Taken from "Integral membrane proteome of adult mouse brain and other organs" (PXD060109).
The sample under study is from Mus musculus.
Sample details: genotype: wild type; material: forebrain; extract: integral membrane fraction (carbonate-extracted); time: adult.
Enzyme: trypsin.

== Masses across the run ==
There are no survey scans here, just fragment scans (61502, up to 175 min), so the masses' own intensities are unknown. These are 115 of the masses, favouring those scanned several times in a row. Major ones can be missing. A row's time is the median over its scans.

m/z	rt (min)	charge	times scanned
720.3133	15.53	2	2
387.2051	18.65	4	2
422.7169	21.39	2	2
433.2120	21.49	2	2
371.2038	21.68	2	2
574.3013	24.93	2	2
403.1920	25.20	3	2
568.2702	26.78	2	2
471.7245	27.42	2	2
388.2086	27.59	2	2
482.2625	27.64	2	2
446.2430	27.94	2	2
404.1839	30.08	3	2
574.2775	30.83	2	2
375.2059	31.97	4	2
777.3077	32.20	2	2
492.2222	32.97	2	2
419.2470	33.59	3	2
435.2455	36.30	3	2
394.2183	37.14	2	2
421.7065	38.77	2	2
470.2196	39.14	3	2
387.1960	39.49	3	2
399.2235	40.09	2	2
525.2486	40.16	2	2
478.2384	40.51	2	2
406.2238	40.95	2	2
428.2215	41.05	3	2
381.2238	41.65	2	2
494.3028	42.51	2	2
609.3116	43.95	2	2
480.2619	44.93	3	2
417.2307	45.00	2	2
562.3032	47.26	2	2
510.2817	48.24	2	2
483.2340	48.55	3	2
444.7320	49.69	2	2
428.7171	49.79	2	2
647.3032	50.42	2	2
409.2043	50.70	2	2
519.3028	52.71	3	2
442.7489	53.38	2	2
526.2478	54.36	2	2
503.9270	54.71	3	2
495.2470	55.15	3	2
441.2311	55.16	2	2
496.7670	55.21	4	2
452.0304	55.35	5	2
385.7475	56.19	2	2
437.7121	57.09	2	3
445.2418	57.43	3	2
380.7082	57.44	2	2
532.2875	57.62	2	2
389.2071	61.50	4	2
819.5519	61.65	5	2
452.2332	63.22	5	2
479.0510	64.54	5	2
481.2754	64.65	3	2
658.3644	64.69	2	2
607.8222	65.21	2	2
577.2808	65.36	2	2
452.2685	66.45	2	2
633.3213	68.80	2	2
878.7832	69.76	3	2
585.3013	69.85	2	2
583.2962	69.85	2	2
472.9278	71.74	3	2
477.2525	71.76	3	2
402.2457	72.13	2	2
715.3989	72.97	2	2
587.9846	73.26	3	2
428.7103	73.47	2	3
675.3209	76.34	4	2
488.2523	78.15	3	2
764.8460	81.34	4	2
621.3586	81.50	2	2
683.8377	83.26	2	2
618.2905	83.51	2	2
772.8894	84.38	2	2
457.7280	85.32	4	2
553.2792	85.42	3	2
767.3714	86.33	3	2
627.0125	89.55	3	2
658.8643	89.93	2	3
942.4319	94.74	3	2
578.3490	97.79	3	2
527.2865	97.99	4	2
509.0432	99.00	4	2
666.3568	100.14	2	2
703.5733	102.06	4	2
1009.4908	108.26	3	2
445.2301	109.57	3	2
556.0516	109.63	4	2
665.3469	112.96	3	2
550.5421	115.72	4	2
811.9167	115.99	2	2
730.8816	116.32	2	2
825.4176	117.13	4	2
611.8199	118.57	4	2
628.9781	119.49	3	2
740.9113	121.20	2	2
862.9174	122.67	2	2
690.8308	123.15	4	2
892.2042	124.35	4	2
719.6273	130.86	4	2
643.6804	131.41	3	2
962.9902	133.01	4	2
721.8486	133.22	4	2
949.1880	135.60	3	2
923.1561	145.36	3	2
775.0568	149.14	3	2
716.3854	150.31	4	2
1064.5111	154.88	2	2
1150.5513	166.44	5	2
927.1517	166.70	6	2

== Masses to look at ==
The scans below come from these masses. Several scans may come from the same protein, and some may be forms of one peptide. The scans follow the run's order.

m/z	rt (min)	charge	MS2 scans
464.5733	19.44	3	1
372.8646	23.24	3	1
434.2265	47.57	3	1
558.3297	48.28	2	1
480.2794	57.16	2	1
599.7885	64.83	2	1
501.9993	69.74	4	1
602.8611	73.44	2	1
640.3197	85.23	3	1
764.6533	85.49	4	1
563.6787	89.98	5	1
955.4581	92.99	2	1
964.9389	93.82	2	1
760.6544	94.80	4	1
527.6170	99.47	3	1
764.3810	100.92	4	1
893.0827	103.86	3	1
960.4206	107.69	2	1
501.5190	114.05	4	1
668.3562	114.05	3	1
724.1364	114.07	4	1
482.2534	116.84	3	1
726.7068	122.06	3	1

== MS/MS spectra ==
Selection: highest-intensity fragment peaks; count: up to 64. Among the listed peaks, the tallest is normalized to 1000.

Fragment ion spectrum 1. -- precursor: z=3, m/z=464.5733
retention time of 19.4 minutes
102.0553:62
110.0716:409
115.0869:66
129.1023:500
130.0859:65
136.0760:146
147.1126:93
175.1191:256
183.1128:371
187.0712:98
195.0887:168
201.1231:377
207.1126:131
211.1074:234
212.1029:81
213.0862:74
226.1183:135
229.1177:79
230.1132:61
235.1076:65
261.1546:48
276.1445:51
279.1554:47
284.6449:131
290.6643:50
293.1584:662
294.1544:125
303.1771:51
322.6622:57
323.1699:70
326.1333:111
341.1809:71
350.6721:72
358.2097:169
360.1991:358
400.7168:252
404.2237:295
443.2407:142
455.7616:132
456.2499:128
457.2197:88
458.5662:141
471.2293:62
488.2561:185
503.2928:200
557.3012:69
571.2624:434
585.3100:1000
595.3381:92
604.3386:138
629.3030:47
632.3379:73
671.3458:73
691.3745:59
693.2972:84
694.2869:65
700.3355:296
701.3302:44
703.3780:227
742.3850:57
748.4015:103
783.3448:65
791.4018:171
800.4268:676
Top candidate: M[+15.9949]RKPDGSTVTQR
Chance of being right: 0.90
From: Pyridoxal kinase (Pdxk, Q8K183)
Peak annotations: 404.22 y(3), 175.12 y(1), 503.29 y(4), 443.24 precursor-CH4SO³⁺, 458.57 precursor-H2O³⁺, 604.34 y(5), 748.40 y(7), 691.37 y(6), 322.66 b(5)²⁺, 276.14 a(2), 303.18 y(2), 701.33 b(6)

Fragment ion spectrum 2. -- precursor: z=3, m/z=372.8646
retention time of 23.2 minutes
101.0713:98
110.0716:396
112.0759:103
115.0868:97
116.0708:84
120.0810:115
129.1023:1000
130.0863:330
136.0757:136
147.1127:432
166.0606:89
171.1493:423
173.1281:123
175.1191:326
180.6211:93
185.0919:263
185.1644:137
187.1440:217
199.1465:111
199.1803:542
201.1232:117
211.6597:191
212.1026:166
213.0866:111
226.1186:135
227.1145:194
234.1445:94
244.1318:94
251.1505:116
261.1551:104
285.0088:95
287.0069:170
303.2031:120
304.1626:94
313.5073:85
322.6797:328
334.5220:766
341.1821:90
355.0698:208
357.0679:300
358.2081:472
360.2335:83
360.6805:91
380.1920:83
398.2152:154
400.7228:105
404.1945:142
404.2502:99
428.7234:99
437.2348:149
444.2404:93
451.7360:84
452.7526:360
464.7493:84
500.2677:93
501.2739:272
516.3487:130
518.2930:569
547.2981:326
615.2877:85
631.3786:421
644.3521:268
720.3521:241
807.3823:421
Top candidate: DPFRKDPNK
Chance of being right: 0.99
From: Glutamine synthetase (Glul, P15105)
Peak annotations: 129.10 y(1)-H2O, 334.52 y(8)³⁺, 358.21 y(3), 147.11 y(1), 452.75 y(7)²⁺, 130.09 y(1)-NH3, 322.68 b(5)²⁺, 547.30 int. FRKD, 501.27 y(8)²⁺, 644.35 b(5), 185.09 a(2), 120.08 F immonium, 213.09 b(2), 261.16 y(2), 428.72 b(7)²⁺, 244.13 y(2)-NH3, 444.24 y(7)-NH3²⁺, 341.18 y(3)-NH3, 380.19 b(6)²⁺

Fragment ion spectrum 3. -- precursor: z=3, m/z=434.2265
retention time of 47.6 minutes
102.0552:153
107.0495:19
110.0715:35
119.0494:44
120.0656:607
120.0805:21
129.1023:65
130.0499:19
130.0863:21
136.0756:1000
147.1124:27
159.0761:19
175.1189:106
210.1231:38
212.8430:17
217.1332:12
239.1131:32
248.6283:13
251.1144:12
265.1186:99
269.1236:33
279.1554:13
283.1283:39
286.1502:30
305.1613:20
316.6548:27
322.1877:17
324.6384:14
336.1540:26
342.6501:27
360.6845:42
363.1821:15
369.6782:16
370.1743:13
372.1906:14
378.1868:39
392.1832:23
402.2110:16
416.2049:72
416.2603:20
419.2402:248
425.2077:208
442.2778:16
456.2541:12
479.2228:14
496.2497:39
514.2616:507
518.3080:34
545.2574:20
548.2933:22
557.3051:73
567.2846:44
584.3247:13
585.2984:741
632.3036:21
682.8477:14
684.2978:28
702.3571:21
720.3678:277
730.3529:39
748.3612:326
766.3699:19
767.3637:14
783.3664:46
Top candidate: THKDSDVVPFR
Chance of being right: 0.90
From: SH3 and multiple ankyrin repeat domains protein 3 (Shank3, Q4ACU6)
Peak annotations: 419.24 y(3), 175.12 y(1), 783.37 b(7), 210.12 y(3)²⁺, 110.07 H immonium, 518.31 y(4), 239.11 b(2), 684.30 b(6), 342.65 b(6)²⁺, 392.18 b(7)²⁺, 120.08 F immonium, 305.16 y(2)-NH3, 322.19 y(2), 402.21 y(3)-NH3

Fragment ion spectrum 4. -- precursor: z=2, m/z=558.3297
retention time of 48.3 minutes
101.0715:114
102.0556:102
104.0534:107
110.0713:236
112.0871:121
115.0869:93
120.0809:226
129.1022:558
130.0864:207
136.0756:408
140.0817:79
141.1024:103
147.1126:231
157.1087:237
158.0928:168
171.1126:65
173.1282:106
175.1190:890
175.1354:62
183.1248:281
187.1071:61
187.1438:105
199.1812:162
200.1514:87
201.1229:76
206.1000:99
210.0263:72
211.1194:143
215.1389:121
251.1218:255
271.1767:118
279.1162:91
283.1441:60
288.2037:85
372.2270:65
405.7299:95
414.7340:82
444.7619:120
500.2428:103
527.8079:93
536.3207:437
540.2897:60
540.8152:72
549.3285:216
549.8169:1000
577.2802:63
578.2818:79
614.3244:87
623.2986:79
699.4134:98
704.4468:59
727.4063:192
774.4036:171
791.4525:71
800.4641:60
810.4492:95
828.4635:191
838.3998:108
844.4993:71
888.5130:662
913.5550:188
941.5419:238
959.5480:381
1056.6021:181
Top candidate: RAPSTTLTLR
Chance of being right: 0.99
From: SH3 and multiple ankyrin repeat domains protein 3 (Shank3, Q4ACU6)
Peak annotations: 549.82 precursor-NH3²⁺, 175.12 y(1), 888.51 y(8), 959.55 y(9), 941.54 b(9), 157.11 y(1)-H2O, 549.33 precursor-H2O²⁺, 727.41 b(7), 828.46 b(8), 158.09 y(1)-NH3, 211.12 b(2)-NH3, 215.14 int. TL, 112.09 R-NH3 immonium, 444.76 y(8)²⁺, 271.18 y(2)-NH3, 187.14 int. TL-CO, 699.41 a(7), 810.45 b(8)-H2O, 405.73 b(8)-H2O²⁺, 614.32 b(6), 200.15 a(2), 288.20 y(2), 414.73 b(8)²⁺, 791.45 y(7), 372.23 y(3)-NH3, 800.46 a(8)

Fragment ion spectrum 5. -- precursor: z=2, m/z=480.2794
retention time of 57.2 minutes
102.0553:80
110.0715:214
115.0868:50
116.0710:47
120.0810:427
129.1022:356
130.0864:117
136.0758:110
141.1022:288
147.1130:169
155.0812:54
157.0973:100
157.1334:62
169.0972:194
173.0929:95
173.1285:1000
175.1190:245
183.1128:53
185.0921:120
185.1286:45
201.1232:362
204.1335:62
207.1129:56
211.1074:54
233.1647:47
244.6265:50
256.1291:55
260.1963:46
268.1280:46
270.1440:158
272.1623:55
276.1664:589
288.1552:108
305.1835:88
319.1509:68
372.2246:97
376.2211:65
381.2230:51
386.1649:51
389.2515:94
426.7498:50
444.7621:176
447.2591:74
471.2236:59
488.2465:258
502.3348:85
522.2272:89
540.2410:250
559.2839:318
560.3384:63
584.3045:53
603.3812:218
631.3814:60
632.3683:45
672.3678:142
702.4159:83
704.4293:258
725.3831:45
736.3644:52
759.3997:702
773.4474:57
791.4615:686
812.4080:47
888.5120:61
Compared with scan 4, this peptide measures about 156.10 Da lighter. The peaks in common include that scan's y(1), y(7), y(8) and y(8)²⁺.
Top candidate: APSTTLTLR
Chance of being right: 0.99
From: SH3 and multiple ankyrin repeat domains protein 3 (Shank3, Q4ACU6)
Peak annotations: 791.46 y(7), 141.10 a(2), 704.43 y(6), 175.12 y(1), 603.38 y(5), 169.10 b(2), 444.76 y(8)²⁺, 372.22 y(3)-NH3, 389.25 y(3), 502.33 y(4), 888.51 y(8), 773.45 y(7)-H2O, 256.13 b(3)

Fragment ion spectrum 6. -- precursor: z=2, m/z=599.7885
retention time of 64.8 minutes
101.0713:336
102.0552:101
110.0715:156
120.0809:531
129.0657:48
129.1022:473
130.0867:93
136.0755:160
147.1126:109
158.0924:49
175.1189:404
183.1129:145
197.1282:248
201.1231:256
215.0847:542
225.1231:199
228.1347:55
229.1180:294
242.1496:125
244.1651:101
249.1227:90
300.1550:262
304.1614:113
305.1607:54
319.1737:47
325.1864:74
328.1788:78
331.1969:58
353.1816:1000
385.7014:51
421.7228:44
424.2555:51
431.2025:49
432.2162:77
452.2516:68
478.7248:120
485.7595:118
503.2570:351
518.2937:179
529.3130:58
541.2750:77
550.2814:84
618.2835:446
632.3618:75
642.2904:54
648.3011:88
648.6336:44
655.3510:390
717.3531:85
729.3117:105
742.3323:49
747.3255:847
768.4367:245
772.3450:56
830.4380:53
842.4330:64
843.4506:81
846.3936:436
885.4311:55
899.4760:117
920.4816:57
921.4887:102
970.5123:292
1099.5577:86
Top candidate: [-17.0265]-QLQVEDAQER
Chance of being right: 0.99
From: SH3 and multiple ankyrin repeat domains protein 3 (Shank3, Q4ACU6)
Peak annotations: 353.18 b(3), 747.33 y(6), 618.28 y(5), 846.39 y(7), 175.12 y(1), 503.26 y(4), 101.07 Q immonium, 197.13 a(2), 225.12 b(2), 478.72 y(8)-H2O²⁺, 304.16 y(2), 729.31 y(6)-H2O, 102.06 E immonium, 432.22 y(3), 325.19 a(3), 452.25 b(4), 424.26 a(4), 158.09 y(1)-NH3
Looks chimeric with: VEAMLHTLER/2 at m/z 599.82, with 229.12 b(2), 300.16 b(3), 518.29 y(4), 655.35 y(5), 768.44 y(6), 899.48 y(7), 970.51 y(8), 1099.56 y(9)

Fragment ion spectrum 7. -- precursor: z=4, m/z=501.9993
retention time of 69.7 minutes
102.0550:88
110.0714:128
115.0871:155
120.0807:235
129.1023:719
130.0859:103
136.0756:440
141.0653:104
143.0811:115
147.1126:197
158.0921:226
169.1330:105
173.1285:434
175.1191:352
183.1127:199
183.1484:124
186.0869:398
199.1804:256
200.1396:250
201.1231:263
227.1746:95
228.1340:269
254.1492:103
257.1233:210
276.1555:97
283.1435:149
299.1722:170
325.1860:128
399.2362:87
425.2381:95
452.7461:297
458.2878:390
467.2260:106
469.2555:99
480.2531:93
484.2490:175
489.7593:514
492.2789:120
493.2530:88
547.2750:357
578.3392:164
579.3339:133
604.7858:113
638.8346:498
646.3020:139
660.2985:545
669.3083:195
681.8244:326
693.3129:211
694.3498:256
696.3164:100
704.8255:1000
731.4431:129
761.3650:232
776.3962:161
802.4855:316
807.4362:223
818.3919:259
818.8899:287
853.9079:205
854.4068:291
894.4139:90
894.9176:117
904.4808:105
Top candidate: unidentified

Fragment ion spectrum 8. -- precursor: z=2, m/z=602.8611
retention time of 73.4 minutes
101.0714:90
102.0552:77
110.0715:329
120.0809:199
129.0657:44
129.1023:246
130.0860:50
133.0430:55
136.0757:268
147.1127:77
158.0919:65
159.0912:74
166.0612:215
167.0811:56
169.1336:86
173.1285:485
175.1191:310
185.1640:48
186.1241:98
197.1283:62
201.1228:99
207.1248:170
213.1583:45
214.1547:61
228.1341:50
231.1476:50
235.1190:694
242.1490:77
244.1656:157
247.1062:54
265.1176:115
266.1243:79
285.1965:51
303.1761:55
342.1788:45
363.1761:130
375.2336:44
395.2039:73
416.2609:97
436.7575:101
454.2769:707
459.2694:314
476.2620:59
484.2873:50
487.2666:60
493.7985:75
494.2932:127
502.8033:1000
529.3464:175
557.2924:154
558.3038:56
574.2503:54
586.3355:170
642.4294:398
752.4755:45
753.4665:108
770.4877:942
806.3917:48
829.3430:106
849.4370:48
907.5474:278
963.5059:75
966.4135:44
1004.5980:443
Top candidate: SLPHQLLLQR
Chance of being right: 0.99
From: SH3 and multiple ankyrin repeat domains protein 3 (Shank3, Q4ACU6)
Peak annotations: 502.80 y(8)²⁺, 770.49 y(6), 454.28 y(7)²⁺, 235.12 int. PH, 173.13 a(2), 1004.60 y(8), 642.43 y(5), 110.07 H immonium, 175.12 y(1), 907.55 y(7), 529.35 y(4), 207.12 int. PH-CO, 363.18 int. PHQ, 494.29 y(8)-NH3²⁺, 753.47 y(6)-NH3, 201.12 b(2), 416.26 y(3), 101.07 Q immonium, 266.12 int. HQ, 242.15 int. QL, 158.09 y(1)-NH3, 214.15 int. QL-CO, 476.26 int. LPHQ, 303.18 y(2)

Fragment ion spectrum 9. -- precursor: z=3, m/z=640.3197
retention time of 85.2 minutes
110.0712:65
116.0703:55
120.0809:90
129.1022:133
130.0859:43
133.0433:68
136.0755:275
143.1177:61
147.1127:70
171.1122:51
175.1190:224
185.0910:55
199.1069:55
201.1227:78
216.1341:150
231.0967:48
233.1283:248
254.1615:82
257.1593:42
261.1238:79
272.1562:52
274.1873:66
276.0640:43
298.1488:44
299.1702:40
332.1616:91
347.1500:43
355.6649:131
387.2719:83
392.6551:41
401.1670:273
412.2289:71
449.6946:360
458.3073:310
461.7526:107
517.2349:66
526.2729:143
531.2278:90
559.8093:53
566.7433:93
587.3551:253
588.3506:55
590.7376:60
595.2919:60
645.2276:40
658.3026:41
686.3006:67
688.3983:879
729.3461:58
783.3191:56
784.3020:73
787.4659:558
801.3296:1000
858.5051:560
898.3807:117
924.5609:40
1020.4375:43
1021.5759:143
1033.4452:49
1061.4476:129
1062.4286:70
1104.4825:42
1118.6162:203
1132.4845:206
Top candidate: RPSANC[+57.0215]DPYAVTEAIVR
Chance of being right: 0.99
From: Glutamine synthetase (Glul, P15105)
Peak annotations: 801.33 b(7), 688.40 y(6), 858.51 y(8), 787.47 y(7), 449.69 b(8)²⁺, 458.31 y(4), 136.08 Y immonium, 401.17 b(7)²⁺, 587.36 y(5), 233.13 int. PY-CO, 175.12 y(1), 1132.48 b(10), 1118.62 y(10), 526.27 b(5), 1021.58 y(9), 1061.45 b(9), 898.38 b(8), 566.74 b(10)²⁺, 332.16 int. PYA, 531.23 b(9)²⁺, 387.27 y(3), 254.16 b(2), 261.12 int. PY, 201.12 int. VT, 784.30 b(7)-NH3, 412.23 b(4), 133.04 C(cam) immonium, 686.30 b(6), 274.19 y(2), 143.12 int. AV-CO, 783.32 b(7)-H2O, 185.09 int. PS, 559.81 y(10)²⁺, 171.11 int. AV, 1033.45 a(9), 231.10 int. TE, 276.06 int. C[+57.0215]D, 1104.48 a(10), 257.16 y(2)-NH3, 392.66 b(7)-NH3²⁺, 645.23 int. PSANC[+57.0215]D

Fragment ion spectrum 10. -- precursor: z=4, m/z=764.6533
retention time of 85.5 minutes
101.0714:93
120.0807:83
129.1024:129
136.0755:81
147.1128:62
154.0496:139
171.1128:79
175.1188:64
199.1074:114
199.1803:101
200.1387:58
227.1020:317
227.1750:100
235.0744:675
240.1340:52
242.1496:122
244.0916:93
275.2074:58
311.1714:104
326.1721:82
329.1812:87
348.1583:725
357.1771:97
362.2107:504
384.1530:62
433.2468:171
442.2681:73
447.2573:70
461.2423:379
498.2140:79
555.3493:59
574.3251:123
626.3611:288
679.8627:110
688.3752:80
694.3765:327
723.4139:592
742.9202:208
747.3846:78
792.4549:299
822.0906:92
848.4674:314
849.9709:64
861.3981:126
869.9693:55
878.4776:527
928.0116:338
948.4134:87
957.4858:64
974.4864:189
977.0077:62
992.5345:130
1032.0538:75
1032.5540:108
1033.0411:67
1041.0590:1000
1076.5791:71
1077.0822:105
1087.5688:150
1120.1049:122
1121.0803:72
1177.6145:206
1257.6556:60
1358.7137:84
Top candidate: SM[+15.9949]IILQDSAPEVGDVPRPAPAATPPERPK
Chance of being right: 0.99
From: SH3 and multiple ankyrin repeat domains protein 3 (Shank3, Q4ACU6)
Peak annotations: 1041.06 y(20)²⁺, 348.16 b(3), 235.07 b(2), 723.41 y(6), 878.48 y(17)²⁺, 362.21 y(6)²⁺, 461.24 b(4), 928.01 y(18)²⁺, 694.38 y(20)³⁺, 227.10 int. PE, 792.45 y(15)²⁺, 626.36 y(5), 742.92 y(14)²⁺, 1177.61 y(23)²⁺, 433.25 a(4), 992.53 y(19)²⁺, 129.10 y(1)-H2O, 574.33 b(5), 242.15 int. LQ, 199.11 int. TP, 1032.55 y(20)-NH3²⁺, 1077.08 y(21)²⁺ M+1, 311.17 int. APAA, 199.18 int. II-CO, 227.18 int. II, 357.18 int. LQD, 101.07 Q immonium, 244.09 int. QD, 326.17 int. PEV, 171.11 int. TP-CO, 1032.05 y(20)-H2O²⁺, 1076.58 y(21)²⁺, 849.97 y(16)²⁺, 147.11 y(1), 869.97 y(17)-NH3²⁺, 240.13 int. APA

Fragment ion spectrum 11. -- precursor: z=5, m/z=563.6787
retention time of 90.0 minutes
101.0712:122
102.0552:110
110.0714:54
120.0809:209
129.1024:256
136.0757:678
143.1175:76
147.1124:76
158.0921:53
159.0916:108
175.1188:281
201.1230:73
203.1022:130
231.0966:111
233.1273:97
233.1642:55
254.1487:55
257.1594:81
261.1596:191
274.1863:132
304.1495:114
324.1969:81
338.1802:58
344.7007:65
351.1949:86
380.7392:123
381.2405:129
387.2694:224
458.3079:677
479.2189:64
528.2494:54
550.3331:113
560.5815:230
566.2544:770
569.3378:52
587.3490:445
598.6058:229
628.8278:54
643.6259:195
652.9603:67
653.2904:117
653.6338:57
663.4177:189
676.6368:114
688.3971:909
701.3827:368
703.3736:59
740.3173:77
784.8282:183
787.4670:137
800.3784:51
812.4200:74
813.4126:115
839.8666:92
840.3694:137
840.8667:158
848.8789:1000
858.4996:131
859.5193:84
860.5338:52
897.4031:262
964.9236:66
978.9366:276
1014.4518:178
Compared with scan 9, the neutral mass is about 895.42 Da heavier. The peaks in common include scan 9's y(1), y(2), y(3), y(4), y(5), y(6), y(7) and y(8). Moved by the same mass, divided by the ion's charge: scan 9's b(7)²⁺ to 848.88 (b(14)²⁺ here), b(8)²⁺ to 897.40 (b(15)²⁺ here), b(9)²⁺ to 978.94 (b(16)²⁺ here), b(10)²⁺ to 1014.45 (b(17)²⁺ here).
Top candidate: KGYFEDRRPSANC[+57.0215]DPYAVTEAIVR
Chance of being right: 0.90
From: Glutamine synthetase (Glul, P15105)
Peak annotations: 848.88 b(14)²⁺, 688.40 y(6), 566.25 b(14)³⁺, 136.08 Y immonium, 458.31 y(4), 587.35 y(5), 175.12 y(1), 978.94 b(16)²⁺, 897.40 b(15)²⁺, 598.61 b(15)³⁺, 387.27 y(3), 120.08 F immonium, 1014.45 b(17)²⁺, 840.87 b(14)-NH3²⁺ M+1, 787.47 y(7), 840.37 b(14)-NH3²⁺, 274.19 y(2), 858.50 y(8), 203.10 int. TE-CO, 653.29 b(16)³⁺ M+1, 304.15 b(5)-H2O²⁺, 676.64 b(17)³⁺, 231.10 int. TE, 102.06 E immonium, 839.87 b(14)-H2O²⁺, 257.16 y(2)-NH3, 740.32 b(6), 652.96 b(16)³⁺, 344.70 y(6)²⁺, 158.09 y(1)-NH3, 569.34 y(5)-H2O
Looks chimeric with: ISHLVLPVQPENTLK/3 at m/z 563.33, with 147.11 y(1), 201.12 b(2), 338.18 b(3), 550.33 b(5), 663.42 b(6), 701.38 y(6)

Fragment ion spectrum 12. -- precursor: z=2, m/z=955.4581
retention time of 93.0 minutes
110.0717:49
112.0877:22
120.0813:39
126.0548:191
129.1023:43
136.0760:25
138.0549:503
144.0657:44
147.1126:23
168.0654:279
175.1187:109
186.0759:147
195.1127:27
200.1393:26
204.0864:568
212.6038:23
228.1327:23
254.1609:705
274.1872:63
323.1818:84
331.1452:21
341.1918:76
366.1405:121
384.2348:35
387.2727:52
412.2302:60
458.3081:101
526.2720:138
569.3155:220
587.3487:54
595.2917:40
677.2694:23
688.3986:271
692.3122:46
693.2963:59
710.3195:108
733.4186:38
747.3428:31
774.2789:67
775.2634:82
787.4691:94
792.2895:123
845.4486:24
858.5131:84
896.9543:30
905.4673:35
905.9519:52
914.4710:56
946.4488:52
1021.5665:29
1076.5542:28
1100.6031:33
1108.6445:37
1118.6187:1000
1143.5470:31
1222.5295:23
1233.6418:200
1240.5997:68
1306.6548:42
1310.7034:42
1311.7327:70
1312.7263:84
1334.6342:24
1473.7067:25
Compared with scan 9, the neutral mass is about 9.04 Da lighter. Recurring here: scan 9's y(3), y(4), y(5), y(6), y(7), y(8), y(9) and y(10). Shifted by that mass: scan 9's b(6) to 677.27, b(7) to 792.29.
Top candidate: RPSANC[+47.9847]DPYAVTEAIVR
Chance of being right: 0.90
From: Glutamine synthetase (Glul, P15105)
Peak annotations: 1118.62 y(10), 254.16 b(2), 688.40 y(6), 1233.64 y(11), 526.27 b(5), 792.29 b(7), 175.12 y(1), 458.31 y(4), 787.47 y(7), 323.18 b(3)-H2O, 858.51 y(8), 775.26 b(7)-NH3, 341.19 b(3), 774.28 b(7)-H2O, 274.19 y(2), 412.23 b(4), 587.35 y(5), 387.27 y(3), 946.45 precursor-H2O²⁺, 384.23 a(4), 1100.60 y(10)-H2O, 1021.57 y(9), 136.08 Y immonium, 677.27 b(6), 1222.53 b(11), 112.09 R-NH3 immonium

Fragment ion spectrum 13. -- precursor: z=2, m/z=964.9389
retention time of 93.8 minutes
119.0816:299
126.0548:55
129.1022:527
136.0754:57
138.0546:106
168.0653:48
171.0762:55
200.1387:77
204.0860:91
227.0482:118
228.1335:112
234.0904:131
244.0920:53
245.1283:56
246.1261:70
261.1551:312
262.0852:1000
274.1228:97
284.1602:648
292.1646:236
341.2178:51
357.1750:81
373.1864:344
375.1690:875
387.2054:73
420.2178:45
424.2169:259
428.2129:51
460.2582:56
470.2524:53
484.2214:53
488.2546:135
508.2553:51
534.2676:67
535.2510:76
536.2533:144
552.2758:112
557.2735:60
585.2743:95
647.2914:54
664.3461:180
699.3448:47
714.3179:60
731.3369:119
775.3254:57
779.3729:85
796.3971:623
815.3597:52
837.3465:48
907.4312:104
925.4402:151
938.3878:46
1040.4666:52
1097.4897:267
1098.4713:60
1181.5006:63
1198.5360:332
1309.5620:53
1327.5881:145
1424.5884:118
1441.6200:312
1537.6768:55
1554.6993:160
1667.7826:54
Top candidate: TC[+57.0215]LLNETGDEPFQYKN
Chance of being right: 0.99
From: Glutamine synthetase (Glul, P15105)
Peak annotations: 262.09 b(2), 375.17 b(3), 796.40 y(6), 373.19 int. PFQ, 1198.54 y(10), 1441.62 y(12), 261.16 y(2), 1097.49 y(9), 424.22 y(3), 292.16 int. YK, 664.35 int. PFQYK, 1554.70 y(13), 925.44 y(7), 1327.59 y(11), 536.25 int. PFQY, 488.25 b(4), 234.09 a(2), 731.34 b(6), 1424.59 y(12)-NH3, 552.28 y(4), 228.13 int. LN, 907.43 y(7)-H2O, 274.12 int. C[+57.0215]L, 585.27 b(5)-NH3, 779.37 y(6)-NH3, 357.18 int. LNE, 200.14 int. LN-CO, 535.25 y(4)-NH3, 387.21 int. C[+57.0215]LL, 246.13 int. C[+57.0215]L-CO, 534.27 y(4)-H2O, 1181.50 y(10)-NH3, 714.32 b(6)-NH3, 136.08 Y immonium, 460.26 a(4), 245.13 int. PF, 1537.68 y(13)-NH3, 1667.78 y(14), 244.09 int. NE, 1309.56 y(11)-H2O, 815.36 b(7)-NH3, 1040.47 y(8), 341.22 int. LLN, 699.34 y(5)

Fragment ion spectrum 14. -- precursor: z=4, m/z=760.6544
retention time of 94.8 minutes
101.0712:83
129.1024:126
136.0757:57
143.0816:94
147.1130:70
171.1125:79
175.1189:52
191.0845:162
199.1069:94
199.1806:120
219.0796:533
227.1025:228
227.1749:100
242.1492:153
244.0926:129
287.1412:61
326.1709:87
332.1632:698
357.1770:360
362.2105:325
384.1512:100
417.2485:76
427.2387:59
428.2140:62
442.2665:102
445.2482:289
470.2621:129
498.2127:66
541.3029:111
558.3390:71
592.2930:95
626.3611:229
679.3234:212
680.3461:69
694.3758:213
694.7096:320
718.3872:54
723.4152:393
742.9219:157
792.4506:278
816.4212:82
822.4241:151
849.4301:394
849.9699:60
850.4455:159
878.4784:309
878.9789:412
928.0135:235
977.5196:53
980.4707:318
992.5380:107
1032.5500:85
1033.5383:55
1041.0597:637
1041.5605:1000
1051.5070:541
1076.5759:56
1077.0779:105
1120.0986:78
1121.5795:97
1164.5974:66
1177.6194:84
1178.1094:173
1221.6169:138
Relative to scan 10, this peptide measures about 16.00 Da lighter. The peaks in common include scan 10's y(16)²⁺, y(17)²⁺, y(18)²⁺, y(19)²⁺, y(20)²⁺, y(20)³⁺, y(21)²⁺ and y(23)²⁺. Moved by the same mass: scan 10's b(2) to 219.08, b(3) to 332.16, b(4) to 445.25, b(5) to 558.34.
Top candidate: SMIILQDSAPEVGDVPRPAPAATPPERPK
Chance of being right: 0.99
From: SH3 and multiple ankyrin repeat domains protein 3 (Shank3, Q4ACU6)
Peak annotations: 1041.56 y(20)²⁺ M+1, 332.16 b(3), 1041.06 y(20)²⁺, 219.08 b(2), 878.98 y(17)²⁺ M+1, 723.42 y(6), 362.21 y(6)²⁺, 694.71 y(20)³⁺ M+1, 878.48 y(17)²⁺, 445.25 b(4), 792.45 y(15)²⁺, 928.01 y(18)²⁺, 626.36 y(5), 227.10 int. PE, 694.38 y(20)³⁺, 191.08 a(2), 742.92 y(14)²⁺, 242.15 int. LQ, 244.09 int. QD, 129.10 y(1)-H2O, 199.18 int. II-CO, 992.54 y(19)²⁺, 1077.08 y(21)²⁺ M+1, 227.17 int. II, 199.11 int. TP, 143.08 int. AA, 326.17 int. PEV, 1032.55 y(20)-NH3²⁺, 1177.62 y(23)²⁺, 101.07 Q immonium, 171.11 int. TP-CO, 1120.10 y(22)²⁺, 558.34 b(5), 147.11 y(1), 849.97 y(16)²⁺, 427.24 b(4)-H2O, 1076.58 y(21)²⁺
Looks chimeric with: ADIGIAMGISGSDVSK/2 at m/z 760.89, with 357.18 b(4), 470.26 b(5), 592.29 y(6), 679.32 y(7), 849.43 y(9), 980.47 y(10), 1051.51 y(11), 1164.60 y(12), 1221.62 y(13)

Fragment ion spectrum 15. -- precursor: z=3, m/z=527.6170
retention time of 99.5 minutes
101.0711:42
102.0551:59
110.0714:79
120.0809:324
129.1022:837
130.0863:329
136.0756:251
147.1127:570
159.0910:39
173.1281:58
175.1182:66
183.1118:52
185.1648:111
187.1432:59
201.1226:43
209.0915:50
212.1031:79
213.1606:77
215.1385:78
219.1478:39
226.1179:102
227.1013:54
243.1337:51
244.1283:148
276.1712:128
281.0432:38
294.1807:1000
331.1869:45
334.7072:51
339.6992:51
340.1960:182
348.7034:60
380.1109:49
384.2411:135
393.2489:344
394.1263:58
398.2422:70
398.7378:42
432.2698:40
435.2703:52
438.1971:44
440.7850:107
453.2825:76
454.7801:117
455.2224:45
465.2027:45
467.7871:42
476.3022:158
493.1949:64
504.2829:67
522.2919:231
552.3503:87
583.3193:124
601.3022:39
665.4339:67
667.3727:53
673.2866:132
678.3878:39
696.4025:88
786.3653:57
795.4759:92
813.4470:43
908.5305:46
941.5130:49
Top candidate: KDPNKLVLC[+47.9847]EVFK
Chance of being right: 0.90
From: Glutamine synthetase (Glul, P15105)
Peak annotations: 294.18 y(2), 129.10 y(1)-H2O, 147.11 y(1), 393.25 y(3), 130.09 y(1)-NH3, 120.08 F immonium, 522.29 y(4), 340.20 b(6)-NH3²⁺, 244.13 b(2), 673.29 y(5), 276.17 y(2)-H2O, 583.32 b(5), 454.78 b(8)²⁺, 185.16 int. LV-CO, 226.12 b(2)-H2O, 795.48 b(7), 696.40 b(6), 552.35 int. PNKLV, 212.10 int. PN, 213.16 int. LV, 453.28 int. PNKL, 398.24 b(7)²⁺, 504.28 y(4)-H2O, 665.43 int. PNKLVL, 493.19 int. VLC[+47.9847]E, 348.70 b(6)²⁺, 102.06 E immonium, 394.13 int. LC[+47.9847]E, 786.37 y(6), 227.10 b(2)-NH3, 339.70 b(6)-H2O²⁺, 380.11 int. C[+47.9847]EV, 455.22 b(4), 438.20 b(4)-NH3, 678.39 b(6)-H2O, 281.04 int. C[+47.9847]E

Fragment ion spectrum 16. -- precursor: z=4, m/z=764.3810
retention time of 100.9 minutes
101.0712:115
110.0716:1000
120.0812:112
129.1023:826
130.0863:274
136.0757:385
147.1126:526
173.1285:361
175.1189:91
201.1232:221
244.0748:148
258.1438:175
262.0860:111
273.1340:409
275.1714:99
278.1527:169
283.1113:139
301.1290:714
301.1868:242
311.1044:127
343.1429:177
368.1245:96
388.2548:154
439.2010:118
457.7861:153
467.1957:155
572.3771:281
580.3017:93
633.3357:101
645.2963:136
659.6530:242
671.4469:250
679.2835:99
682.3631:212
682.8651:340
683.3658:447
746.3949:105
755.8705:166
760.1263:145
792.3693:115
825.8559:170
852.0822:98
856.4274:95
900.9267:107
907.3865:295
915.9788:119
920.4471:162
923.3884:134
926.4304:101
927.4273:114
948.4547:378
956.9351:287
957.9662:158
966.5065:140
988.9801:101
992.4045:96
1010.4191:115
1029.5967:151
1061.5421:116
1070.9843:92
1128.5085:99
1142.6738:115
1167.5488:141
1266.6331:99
Top candidate: HYTVGSYDSLTSHSDYVIDDKVAILQK
Chance of being right: 0.99
From: SH3 and multiple ankyrin repeat domains protein 3 (Shank3, Q4ACU6)
Peak annotations: 110.07 H immonium, 129.10 y(1)-H2O, 301.13 b(2), 147.11 y(1), 273.13 a(2), 136.08 Y immonium, 173.13 int. TV-CO, 907.39 b(16)²⁺, 572.38 y(5), 130.09 y(1)-NH3, 671.45 y(6), 201.12 int. TV, 682.36 y(18)³⁺, 258.14 y(2)-NH3, 825.86 b(15)²⁺, 388.25 y(3), 457.79 y(8)²⁺, 1029.60 y(9), 760.13 precursor-NH3⁴⁺, 966.51 y(17)²⁺, 645.30 b(6), 923.39 b(8), 915.98 y(16)²⁺, 1010.42 b(9), 1142.67 y(10), 101.07 Q immonium, 275.17 y(2), 852.08 y(23)³⁺, 992.40 b(9)-H2O, 1070.98 b(19)²⁺

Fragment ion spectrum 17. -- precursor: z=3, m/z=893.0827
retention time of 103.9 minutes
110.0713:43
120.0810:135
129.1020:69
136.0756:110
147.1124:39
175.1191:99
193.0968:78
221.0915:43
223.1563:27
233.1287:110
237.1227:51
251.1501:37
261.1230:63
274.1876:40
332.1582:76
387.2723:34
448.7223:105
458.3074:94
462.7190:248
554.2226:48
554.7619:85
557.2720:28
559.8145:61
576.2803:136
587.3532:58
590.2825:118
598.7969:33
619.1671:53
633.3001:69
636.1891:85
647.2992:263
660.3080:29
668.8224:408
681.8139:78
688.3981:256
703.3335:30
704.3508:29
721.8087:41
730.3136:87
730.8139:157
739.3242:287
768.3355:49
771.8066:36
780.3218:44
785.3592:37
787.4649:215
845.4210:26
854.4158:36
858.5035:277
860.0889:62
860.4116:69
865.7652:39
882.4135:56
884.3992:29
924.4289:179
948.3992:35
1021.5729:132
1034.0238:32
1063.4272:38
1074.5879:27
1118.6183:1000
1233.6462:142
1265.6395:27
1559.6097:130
Compared with scan 12, this peptide measures about 767.32 Da heavier. The peaks in common include that scan's y(4), y(5), y(6), y(7), y(8), y(9), y(10) and y(11). Shifted by that mass: scan 12's b(7) to 1559.61 (b(13) here).
Top candidate: GYFEDRRPSANC[+47.9847]DPYAVTEAIVR
Chance of being right: 0.90
From: Glutamine synthetase (Glul, P15105)
Peak annotations: 1118.62 y(10), 858.50 y(8), 647.30 b(11)²⁺, 688.40 y(6), 462.72 b(7)²⁺, 787.46 y(7), 924.43 b(7), 1233.65 y(11), 120.08 F immonium, 1021.57 y(9), 1559.61 b(13), 590.28 b(10)²⁺, 136.08 Y immonium, 233.13 int. PY-CO, 175.12 y(1), 458.31 y(4), 636.19 int. PSANC[+47.9847]D, 554.76 b(9)²⁺, 193.10 a(2), 332.16 int. PYA, 261.12 int. PY, 559.81 y(10)²⁺, 587.35 y(5), 768.34 b(6), 780.32 b(13)²⁺, 221.09 b(2), 274.19 y(2), 785.36 y(14)²⁺, 771.81 b(13)-NH3²⁺, 387.27 y(3)

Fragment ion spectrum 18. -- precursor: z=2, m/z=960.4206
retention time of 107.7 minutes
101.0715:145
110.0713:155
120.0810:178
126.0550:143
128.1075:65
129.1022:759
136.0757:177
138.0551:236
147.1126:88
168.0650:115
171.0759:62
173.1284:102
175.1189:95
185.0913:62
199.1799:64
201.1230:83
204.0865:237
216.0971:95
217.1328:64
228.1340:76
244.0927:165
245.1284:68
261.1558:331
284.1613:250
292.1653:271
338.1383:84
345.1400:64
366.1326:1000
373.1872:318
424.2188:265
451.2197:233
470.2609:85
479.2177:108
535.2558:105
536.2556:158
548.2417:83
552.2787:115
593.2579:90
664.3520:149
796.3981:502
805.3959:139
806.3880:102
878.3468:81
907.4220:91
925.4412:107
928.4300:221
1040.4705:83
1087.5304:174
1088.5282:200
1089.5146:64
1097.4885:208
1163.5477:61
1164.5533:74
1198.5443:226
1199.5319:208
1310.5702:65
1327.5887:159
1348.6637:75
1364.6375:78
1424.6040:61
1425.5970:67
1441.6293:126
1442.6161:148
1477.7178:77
Relative to scan 13, the neutral mass is about 9.04 Da lighter. Recurring here: scan 13's y(4), y(6), y(7), y(8), y(9), y(10), y(11) and y(12). Moved by the same mass: scan 13's b(3) to 366.13, b(4) to 479.22.
Top candidate: TC[+47.9847]LLNETGDEPFQYKN
Chance of being right: 0.85
Other candidates: another sequence or form (0.15)
From: Glutamine synthetase (Glul, P15105)
Peak annotations: 366.13 b(3), 796.40 y(6), 261.16 y(2), 373.19 int. PFQ, 424.22 y(3), 451.22 a(4), 1198.54 y(10), 1097.49 y(9), 120.08 F immonium, 136.08 Y immonium, 1327.59 y(11), 101.07 Q immonium, 1441.63 y(12), 552.28 y(4), 479.22 b(4), 925.44 y(7), 535.26 y(4)-NH3, 907.42 y(7)-H2O, 593.26 b(5), 470.26 int. LLNE, 338.14 a(3), 1040.47 y(8), 1425.60 y(12)-NH3 M+1, 345.14 int. NET, 1424.60 y(12)-NH3

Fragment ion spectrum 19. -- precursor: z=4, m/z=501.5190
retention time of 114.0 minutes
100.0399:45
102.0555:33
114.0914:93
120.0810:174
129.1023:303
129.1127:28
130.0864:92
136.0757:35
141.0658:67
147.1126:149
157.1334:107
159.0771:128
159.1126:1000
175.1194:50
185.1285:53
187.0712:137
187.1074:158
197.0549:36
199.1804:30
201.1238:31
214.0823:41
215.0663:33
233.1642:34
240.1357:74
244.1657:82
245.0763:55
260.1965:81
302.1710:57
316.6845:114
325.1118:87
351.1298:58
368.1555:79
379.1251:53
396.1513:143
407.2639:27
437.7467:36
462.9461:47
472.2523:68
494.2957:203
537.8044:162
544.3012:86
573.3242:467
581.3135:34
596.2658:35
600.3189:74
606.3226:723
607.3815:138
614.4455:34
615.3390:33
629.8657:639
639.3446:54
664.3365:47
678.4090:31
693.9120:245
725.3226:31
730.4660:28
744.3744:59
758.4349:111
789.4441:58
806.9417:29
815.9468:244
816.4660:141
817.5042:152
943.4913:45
Top candidate: SVGEDEKLASLLEGRFPR
Chance of being right: 0.99
From: SH3 and multiple ankyrin repeat domains protein 3 (Shank3, Q4ACU6)
Peak annotations: 159.11 a(2), 606.32 y(16)³⁺, 629.87 y(11)²⁺, 573.32 y(10)²⁺, 693.91 y(12)²⁺, 815.95 y(14)²⁺, 120.08 F immonium, 537.80 y(9)²⁺, 187.11 b(2), 187.07 int. GE, 159.08 int. AS, 316.68 y(5)²⁺, 758.43 y(13)²⁺, 157.13 int. LA-CO, 544.30 y(14)³⁺, 141.07 int. AS-H2O, 744.37 y(6)-NH3, 245.08 int. ED, 639.34 y(17)³⁺, 185.13 int. LA, 175.12 y(1), 462.95 y(12)³⁺, 437.75 y(7)²⁺, 615.34 y(5)-NH3, 102.06 E immonium, 201.12 int. SL, 806.94 y(14)-H2O²⁺, 129.11 R immonium

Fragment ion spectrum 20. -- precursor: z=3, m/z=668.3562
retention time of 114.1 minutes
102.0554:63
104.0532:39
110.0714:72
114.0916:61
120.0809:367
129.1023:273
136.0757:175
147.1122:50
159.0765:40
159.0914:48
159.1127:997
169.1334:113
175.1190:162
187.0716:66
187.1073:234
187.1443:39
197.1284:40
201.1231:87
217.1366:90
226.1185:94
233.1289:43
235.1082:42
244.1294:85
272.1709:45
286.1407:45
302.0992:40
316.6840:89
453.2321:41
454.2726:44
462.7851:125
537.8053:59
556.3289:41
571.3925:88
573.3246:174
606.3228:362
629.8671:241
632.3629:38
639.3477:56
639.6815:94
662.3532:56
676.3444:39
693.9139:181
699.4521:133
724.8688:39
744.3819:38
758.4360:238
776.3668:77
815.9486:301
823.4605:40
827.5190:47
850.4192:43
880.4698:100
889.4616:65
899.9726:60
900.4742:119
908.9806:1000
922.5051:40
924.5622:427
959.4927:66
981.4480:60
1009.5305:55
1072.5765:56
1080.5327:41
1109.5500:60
The same neutral mass as scan 19, in a different charge state and at about the same time. Shared peaks include that scan's y(9)²⁺, y(10)²⁺, y(11)²⁺, y(12)²⁺, y(13)²⁺, y(14)²⁺, y(16)³⁺ and y(17)³⁺.
Top candidate: SVGEDEKLASLLEGRFPR
Chance of being right: 0.99
From: SH3 and multiple ankyrin repeat domains protein 3 (Shank3, Q4ACU6)
Peak annotations: 908.98 y(16)²⁺, 159.11 a(2), 120.08 F immonium, 606.32 y(16)³⁺, 815.95 y(14)²⁺, 629.87 y(11)²⁺, 758.44 y(13)²⁺, 187.11 b(2), 693.91 y(12)²⁺, 573.32 y(10)²⁺, 175.12 y(1), 900.47 y(16)-NH3²⁺, 880.47 y(15)²⁺, 639.68 y(17)³⁺ M+1, 226.12 b(3)-H2O, 316.68 y(5)²⁺, 201.12 int. SL, 244.13 b(3), 187.07 int. GE, 102.06 E immonium, 899.97 y(16)-H2O²⁺, 537.81 y(9)²⁺, 639.35 y(17)³⁺, 662.35 precursor-H2O³⁺, 286.14 int. VGE, 272.17 y(2), 159.08 int. AS, 302.10 int. GED, 744.38 y(6)-NH3, 632.36 y(5)

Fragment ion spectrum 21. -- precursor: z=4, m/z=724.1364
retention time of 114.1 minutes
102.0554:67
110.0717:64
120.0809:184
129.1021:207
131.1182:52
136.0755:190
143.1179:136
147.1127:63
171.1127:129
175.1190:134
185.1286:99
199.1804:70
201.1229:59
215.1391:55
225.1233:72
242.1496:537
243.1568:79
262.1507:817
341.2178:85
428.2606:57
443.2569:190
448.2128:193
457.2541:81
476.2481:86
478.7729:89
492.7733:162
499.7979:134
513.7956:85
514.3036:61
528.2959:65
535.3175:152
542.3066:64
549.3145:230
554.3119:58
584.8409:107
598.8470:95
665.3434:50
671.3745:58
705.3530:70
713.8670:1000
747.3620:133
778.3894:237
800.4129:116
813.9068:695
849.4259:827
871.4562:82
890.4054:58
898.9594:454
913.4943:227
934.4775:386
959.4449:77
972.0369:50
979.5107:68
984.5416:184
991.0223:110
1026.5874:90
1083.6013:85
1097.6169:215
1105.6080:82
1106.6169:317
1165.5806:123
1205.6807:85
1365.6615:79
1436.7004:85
Top candidate: KGEKLDEILAVAAEPTLRPDIADADSR
Chance of being right: 0.99
From: SH3 and multiple ankyrin repeat domains protein 3 (Shank3, Q4ACU6)
Peak annotations: 713.87 y(13)²⁺, 849.43 y(16)²⁺, 262.15 y(2), 813.91 y(15)²⁺, 242.15 int. AVA, 898.96 y(17)²⁺, 934.48 y(18)²⁺, 778.39 y(14)²⁺, 549.31 b(10)²⁺, 913.49 b(8), 1097.62 b(10), 448.21 y(4), 443.26 b(4), 143.12 int. AV-CO, 175.12 y(1), 747.36 y(7), 171.11 int. AV, 800.41 b(7), 991.02 y(19)²⁺, 185.13 int. LA, 598.85 b(11)²⁺, 1026.59 b(9), 476.25 y(13)³⁺, 513.80 b(9)²⁺, 457.25 b(8)²⁺, 959.44 y(9), 705.35 y(13)-NH3²⁺, 102.06 E immonium, 671.37 b(6), 215.14 int. TL, 665.34 y(12)²⁺

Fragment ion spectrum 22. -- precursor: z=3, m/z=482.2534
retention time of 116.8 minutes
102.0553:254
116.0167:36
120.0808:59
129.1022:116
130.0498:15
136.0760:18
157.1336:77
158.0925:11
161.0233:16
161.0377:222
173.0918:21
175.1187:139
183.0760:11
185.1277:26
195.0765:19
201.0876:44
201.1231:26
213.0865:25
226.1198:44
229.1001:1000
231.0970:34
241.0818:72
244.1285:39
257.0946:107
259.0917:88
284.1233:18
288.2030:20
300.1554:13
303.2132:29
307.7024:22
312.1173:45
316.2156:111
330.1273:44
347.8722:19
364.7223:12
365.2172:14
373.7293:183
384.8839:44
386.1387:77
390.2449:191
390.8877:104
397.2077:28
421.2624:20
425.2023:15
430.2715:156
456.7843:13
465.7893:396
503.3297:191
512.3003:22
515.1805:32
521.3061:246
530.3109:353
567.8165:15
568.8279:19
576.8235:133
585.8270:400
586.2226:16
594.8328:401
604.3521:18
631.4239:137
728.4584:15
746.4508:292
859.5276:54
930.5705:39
Top candidate: C[+39.9949]IEEAIDKLSKR
Chance of being right: 0.75
Other candidates: another sequence or form (0.25)
From: Glutamine synthetase (Glul, P15105), if the peptide is right
Peak annotations: 229.10 a(2), 594.83 y(10)²⁺, 585.83 y(10)-H2O²⁺, 465.79 y(8)²⁺, 530.31 y(9)²⁺, 746.45 y(6), 102.06 E immonium, 521.31 y(9)-H2O²⁺, 390.24 y(3), 503.33 y(4), 373.73 y(6)²⁺, 430.27 y(7)²⁺, 175.12 y(1), 631.42 y(5), 316.22 y(5)²⁺, 257.09 b(2), 259.09 int. EE, 386.14 b(3), 157.13 int. AI-CO, 241.08 int. EE-H2O, 859.53 y(7), 312.12 int. EEA-H2O, 201.09 int. EA, 330.13 int. EEA, 930.57 y(8), 244.13 int. DK, 116.02 a(1), 231.10 int. EE-CO, 515.18 b(4), 303.21 y(2), 201.12 int. LS, 185.13 int. AI, 307.70 y(5)-NH3²⁺, 173.09 int. EA-CO, 421.26 y(7)-H2O²⁺, 586.22 b(5), 365.22 y(6)-NH3²⁺, 456.78 y(8)-H2O²⁺, 300.16 int. AID, 364.72 y(6)-H2O²⁺, 158.09 y(1)-NH3, 183.08 int. EA-H2O

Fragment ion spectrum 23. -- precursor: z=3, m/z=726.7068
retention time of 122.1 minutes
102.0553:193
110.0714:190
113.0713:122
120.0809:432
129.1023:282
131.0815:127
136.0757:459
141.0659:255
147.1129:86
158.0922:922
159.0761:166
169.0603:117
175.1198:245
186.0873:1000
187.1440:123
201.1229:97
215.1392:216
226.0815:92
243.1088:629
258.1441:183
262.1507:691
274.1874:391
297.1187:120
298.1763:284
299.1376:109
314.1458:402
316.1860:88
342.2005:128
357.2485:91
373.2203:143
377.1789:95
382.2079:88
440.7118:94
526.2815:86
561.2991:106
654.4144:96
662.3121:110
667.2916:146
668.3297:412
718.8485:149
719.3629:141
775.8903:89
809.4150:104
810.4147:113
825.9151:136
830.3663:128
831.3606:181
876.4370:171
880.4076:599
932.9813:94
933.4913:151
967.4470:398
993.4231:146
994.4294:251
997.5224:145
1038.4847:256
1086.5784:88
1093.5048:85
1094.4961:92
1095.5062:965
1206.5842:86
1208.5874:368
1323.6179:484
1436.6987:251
Top candidate: NAGALTTLLDLGASPDYKDSR
Chance of being right: 0.99
From: SH3 and multiple ankyrin repeat domains protein 3 (Shank3, Q4ACU6)
Peak annotations: 186.09 b(2), 1095.51 y(10), 158.09 a(2), 262.15 y(2), 243.11 b(3), 880.41 y(7), 1323.62 y(12), 136.08 Y immonium, 668.33 y(5), 314.15 b(4), 967.45 y(8), 1208.59 y(11), 298.18 int. LTT-H2O, 1038.48 y(9), 141.07 int. AS-H2O, 1436.70 y(13), 175.12 y(1), 215.14 int. LT, 876.44 y(16)²⁺, 159.08 int. AS, 933.49 y(17)²⁺ M+1, 718.85 y(13)²⁺, 825.92 y(15)²⁺, 342.20 int. LLD, 131.08 int. AS-CO, 187.14 int. LT-CO, 297.12 b(4)-NH3, 169.06 b(2)-NH3, 662.31 y(12)²⁺, 377.18 y(3), 932.98 y(17)²⁺, 440.71 y(7)²⁺, 226.08 b(3)-NH3, 316.19 int. LTT

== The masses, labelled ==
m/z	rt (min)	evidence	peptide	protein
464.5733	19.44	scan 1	M[+15.9949]RKPDGSTVTQR	Pdxk
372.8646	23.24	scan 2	DPFRKDPNK	Glul
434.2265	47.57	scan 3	THKDSDVVPFR	Shank3
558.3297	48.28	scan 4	RAPSTTLTLR	Shank3
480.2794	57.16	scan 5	APSTTLTLR	Shank3
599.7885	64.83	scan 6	[-17.0265]-QLQVEDAQER	Shank3
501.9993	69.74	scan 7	unknown	-
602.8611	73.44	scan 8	SLPHQLLLQR	Shank3
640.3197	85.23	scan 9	RPSANC[+57.0215]DPYAVTEAIVR	Glul
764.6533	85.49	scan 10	SM[+15.9949]IILQDSAPEVGDVPRPAPAATPPERPK	Shank3
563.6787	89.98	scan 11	KGYFEDRRPSANC[+57.0215]DPYAVTEAIVR	Glul
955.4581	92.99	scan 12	RPSANC[+47.9847]DPYAVTEAIVR	Glul
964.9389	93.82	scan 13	TC[+57.0215]LLNETGDEPFQYKN	Glul
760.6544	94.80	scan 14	SMIILQDSAPEVGDVPRPAPAATPPERPK	Shank3
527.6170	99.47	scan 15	KDPNKLVLC[+47.9847]EVFK	Glul
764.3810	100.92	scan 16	HYTVGSYDSLTSHSDYVIDDKVAILQK	Shank3
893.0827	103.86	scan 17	GYFEDRRPSANC[+47.9847]DPYAVTEAIVR	Glul
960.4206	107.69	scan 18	TC[+47.9847]LLNETGDEPFQYKN	Glul
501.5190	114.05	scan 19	SVGEDEKLASLLEGRFPR	Shank3
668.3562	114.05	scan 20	SVGEDEKLASLLEGRFPR	Shank3
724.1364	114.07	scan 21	KGEKLDEILAVAAEPTLRPDIADADSR	Shank3
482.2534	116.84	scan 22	C[+39.9949]IEEAIDKLSKR (uncertain)	Glul, if the peptide is right
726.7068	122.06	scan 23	NAGALTTLLDLGASPDYKDSR	Shank3

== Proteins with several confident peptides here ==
- Scans 2, 9, 11, 12, 13, 15, 17 and 18: 6 peptides of Glutamine synthetase (Glul, P15105). These scans cover residues 87-103 and 334-373 of its 373 residues. Scan 22 may belong here too.
- Scans 3, 4, 5, 6, 8, 10, 14, 16, 19, 20, 21 and 23: 10 peptides of SH3 and multiple ankyrin repeat domains protein 3 (Shank3, Q4ACU6). These scans cover residues 195-215, 337-347, 394-403, 549-575, 682-691, 709-735, 781-798, 890-918 and 956-965 of its 1730 residues.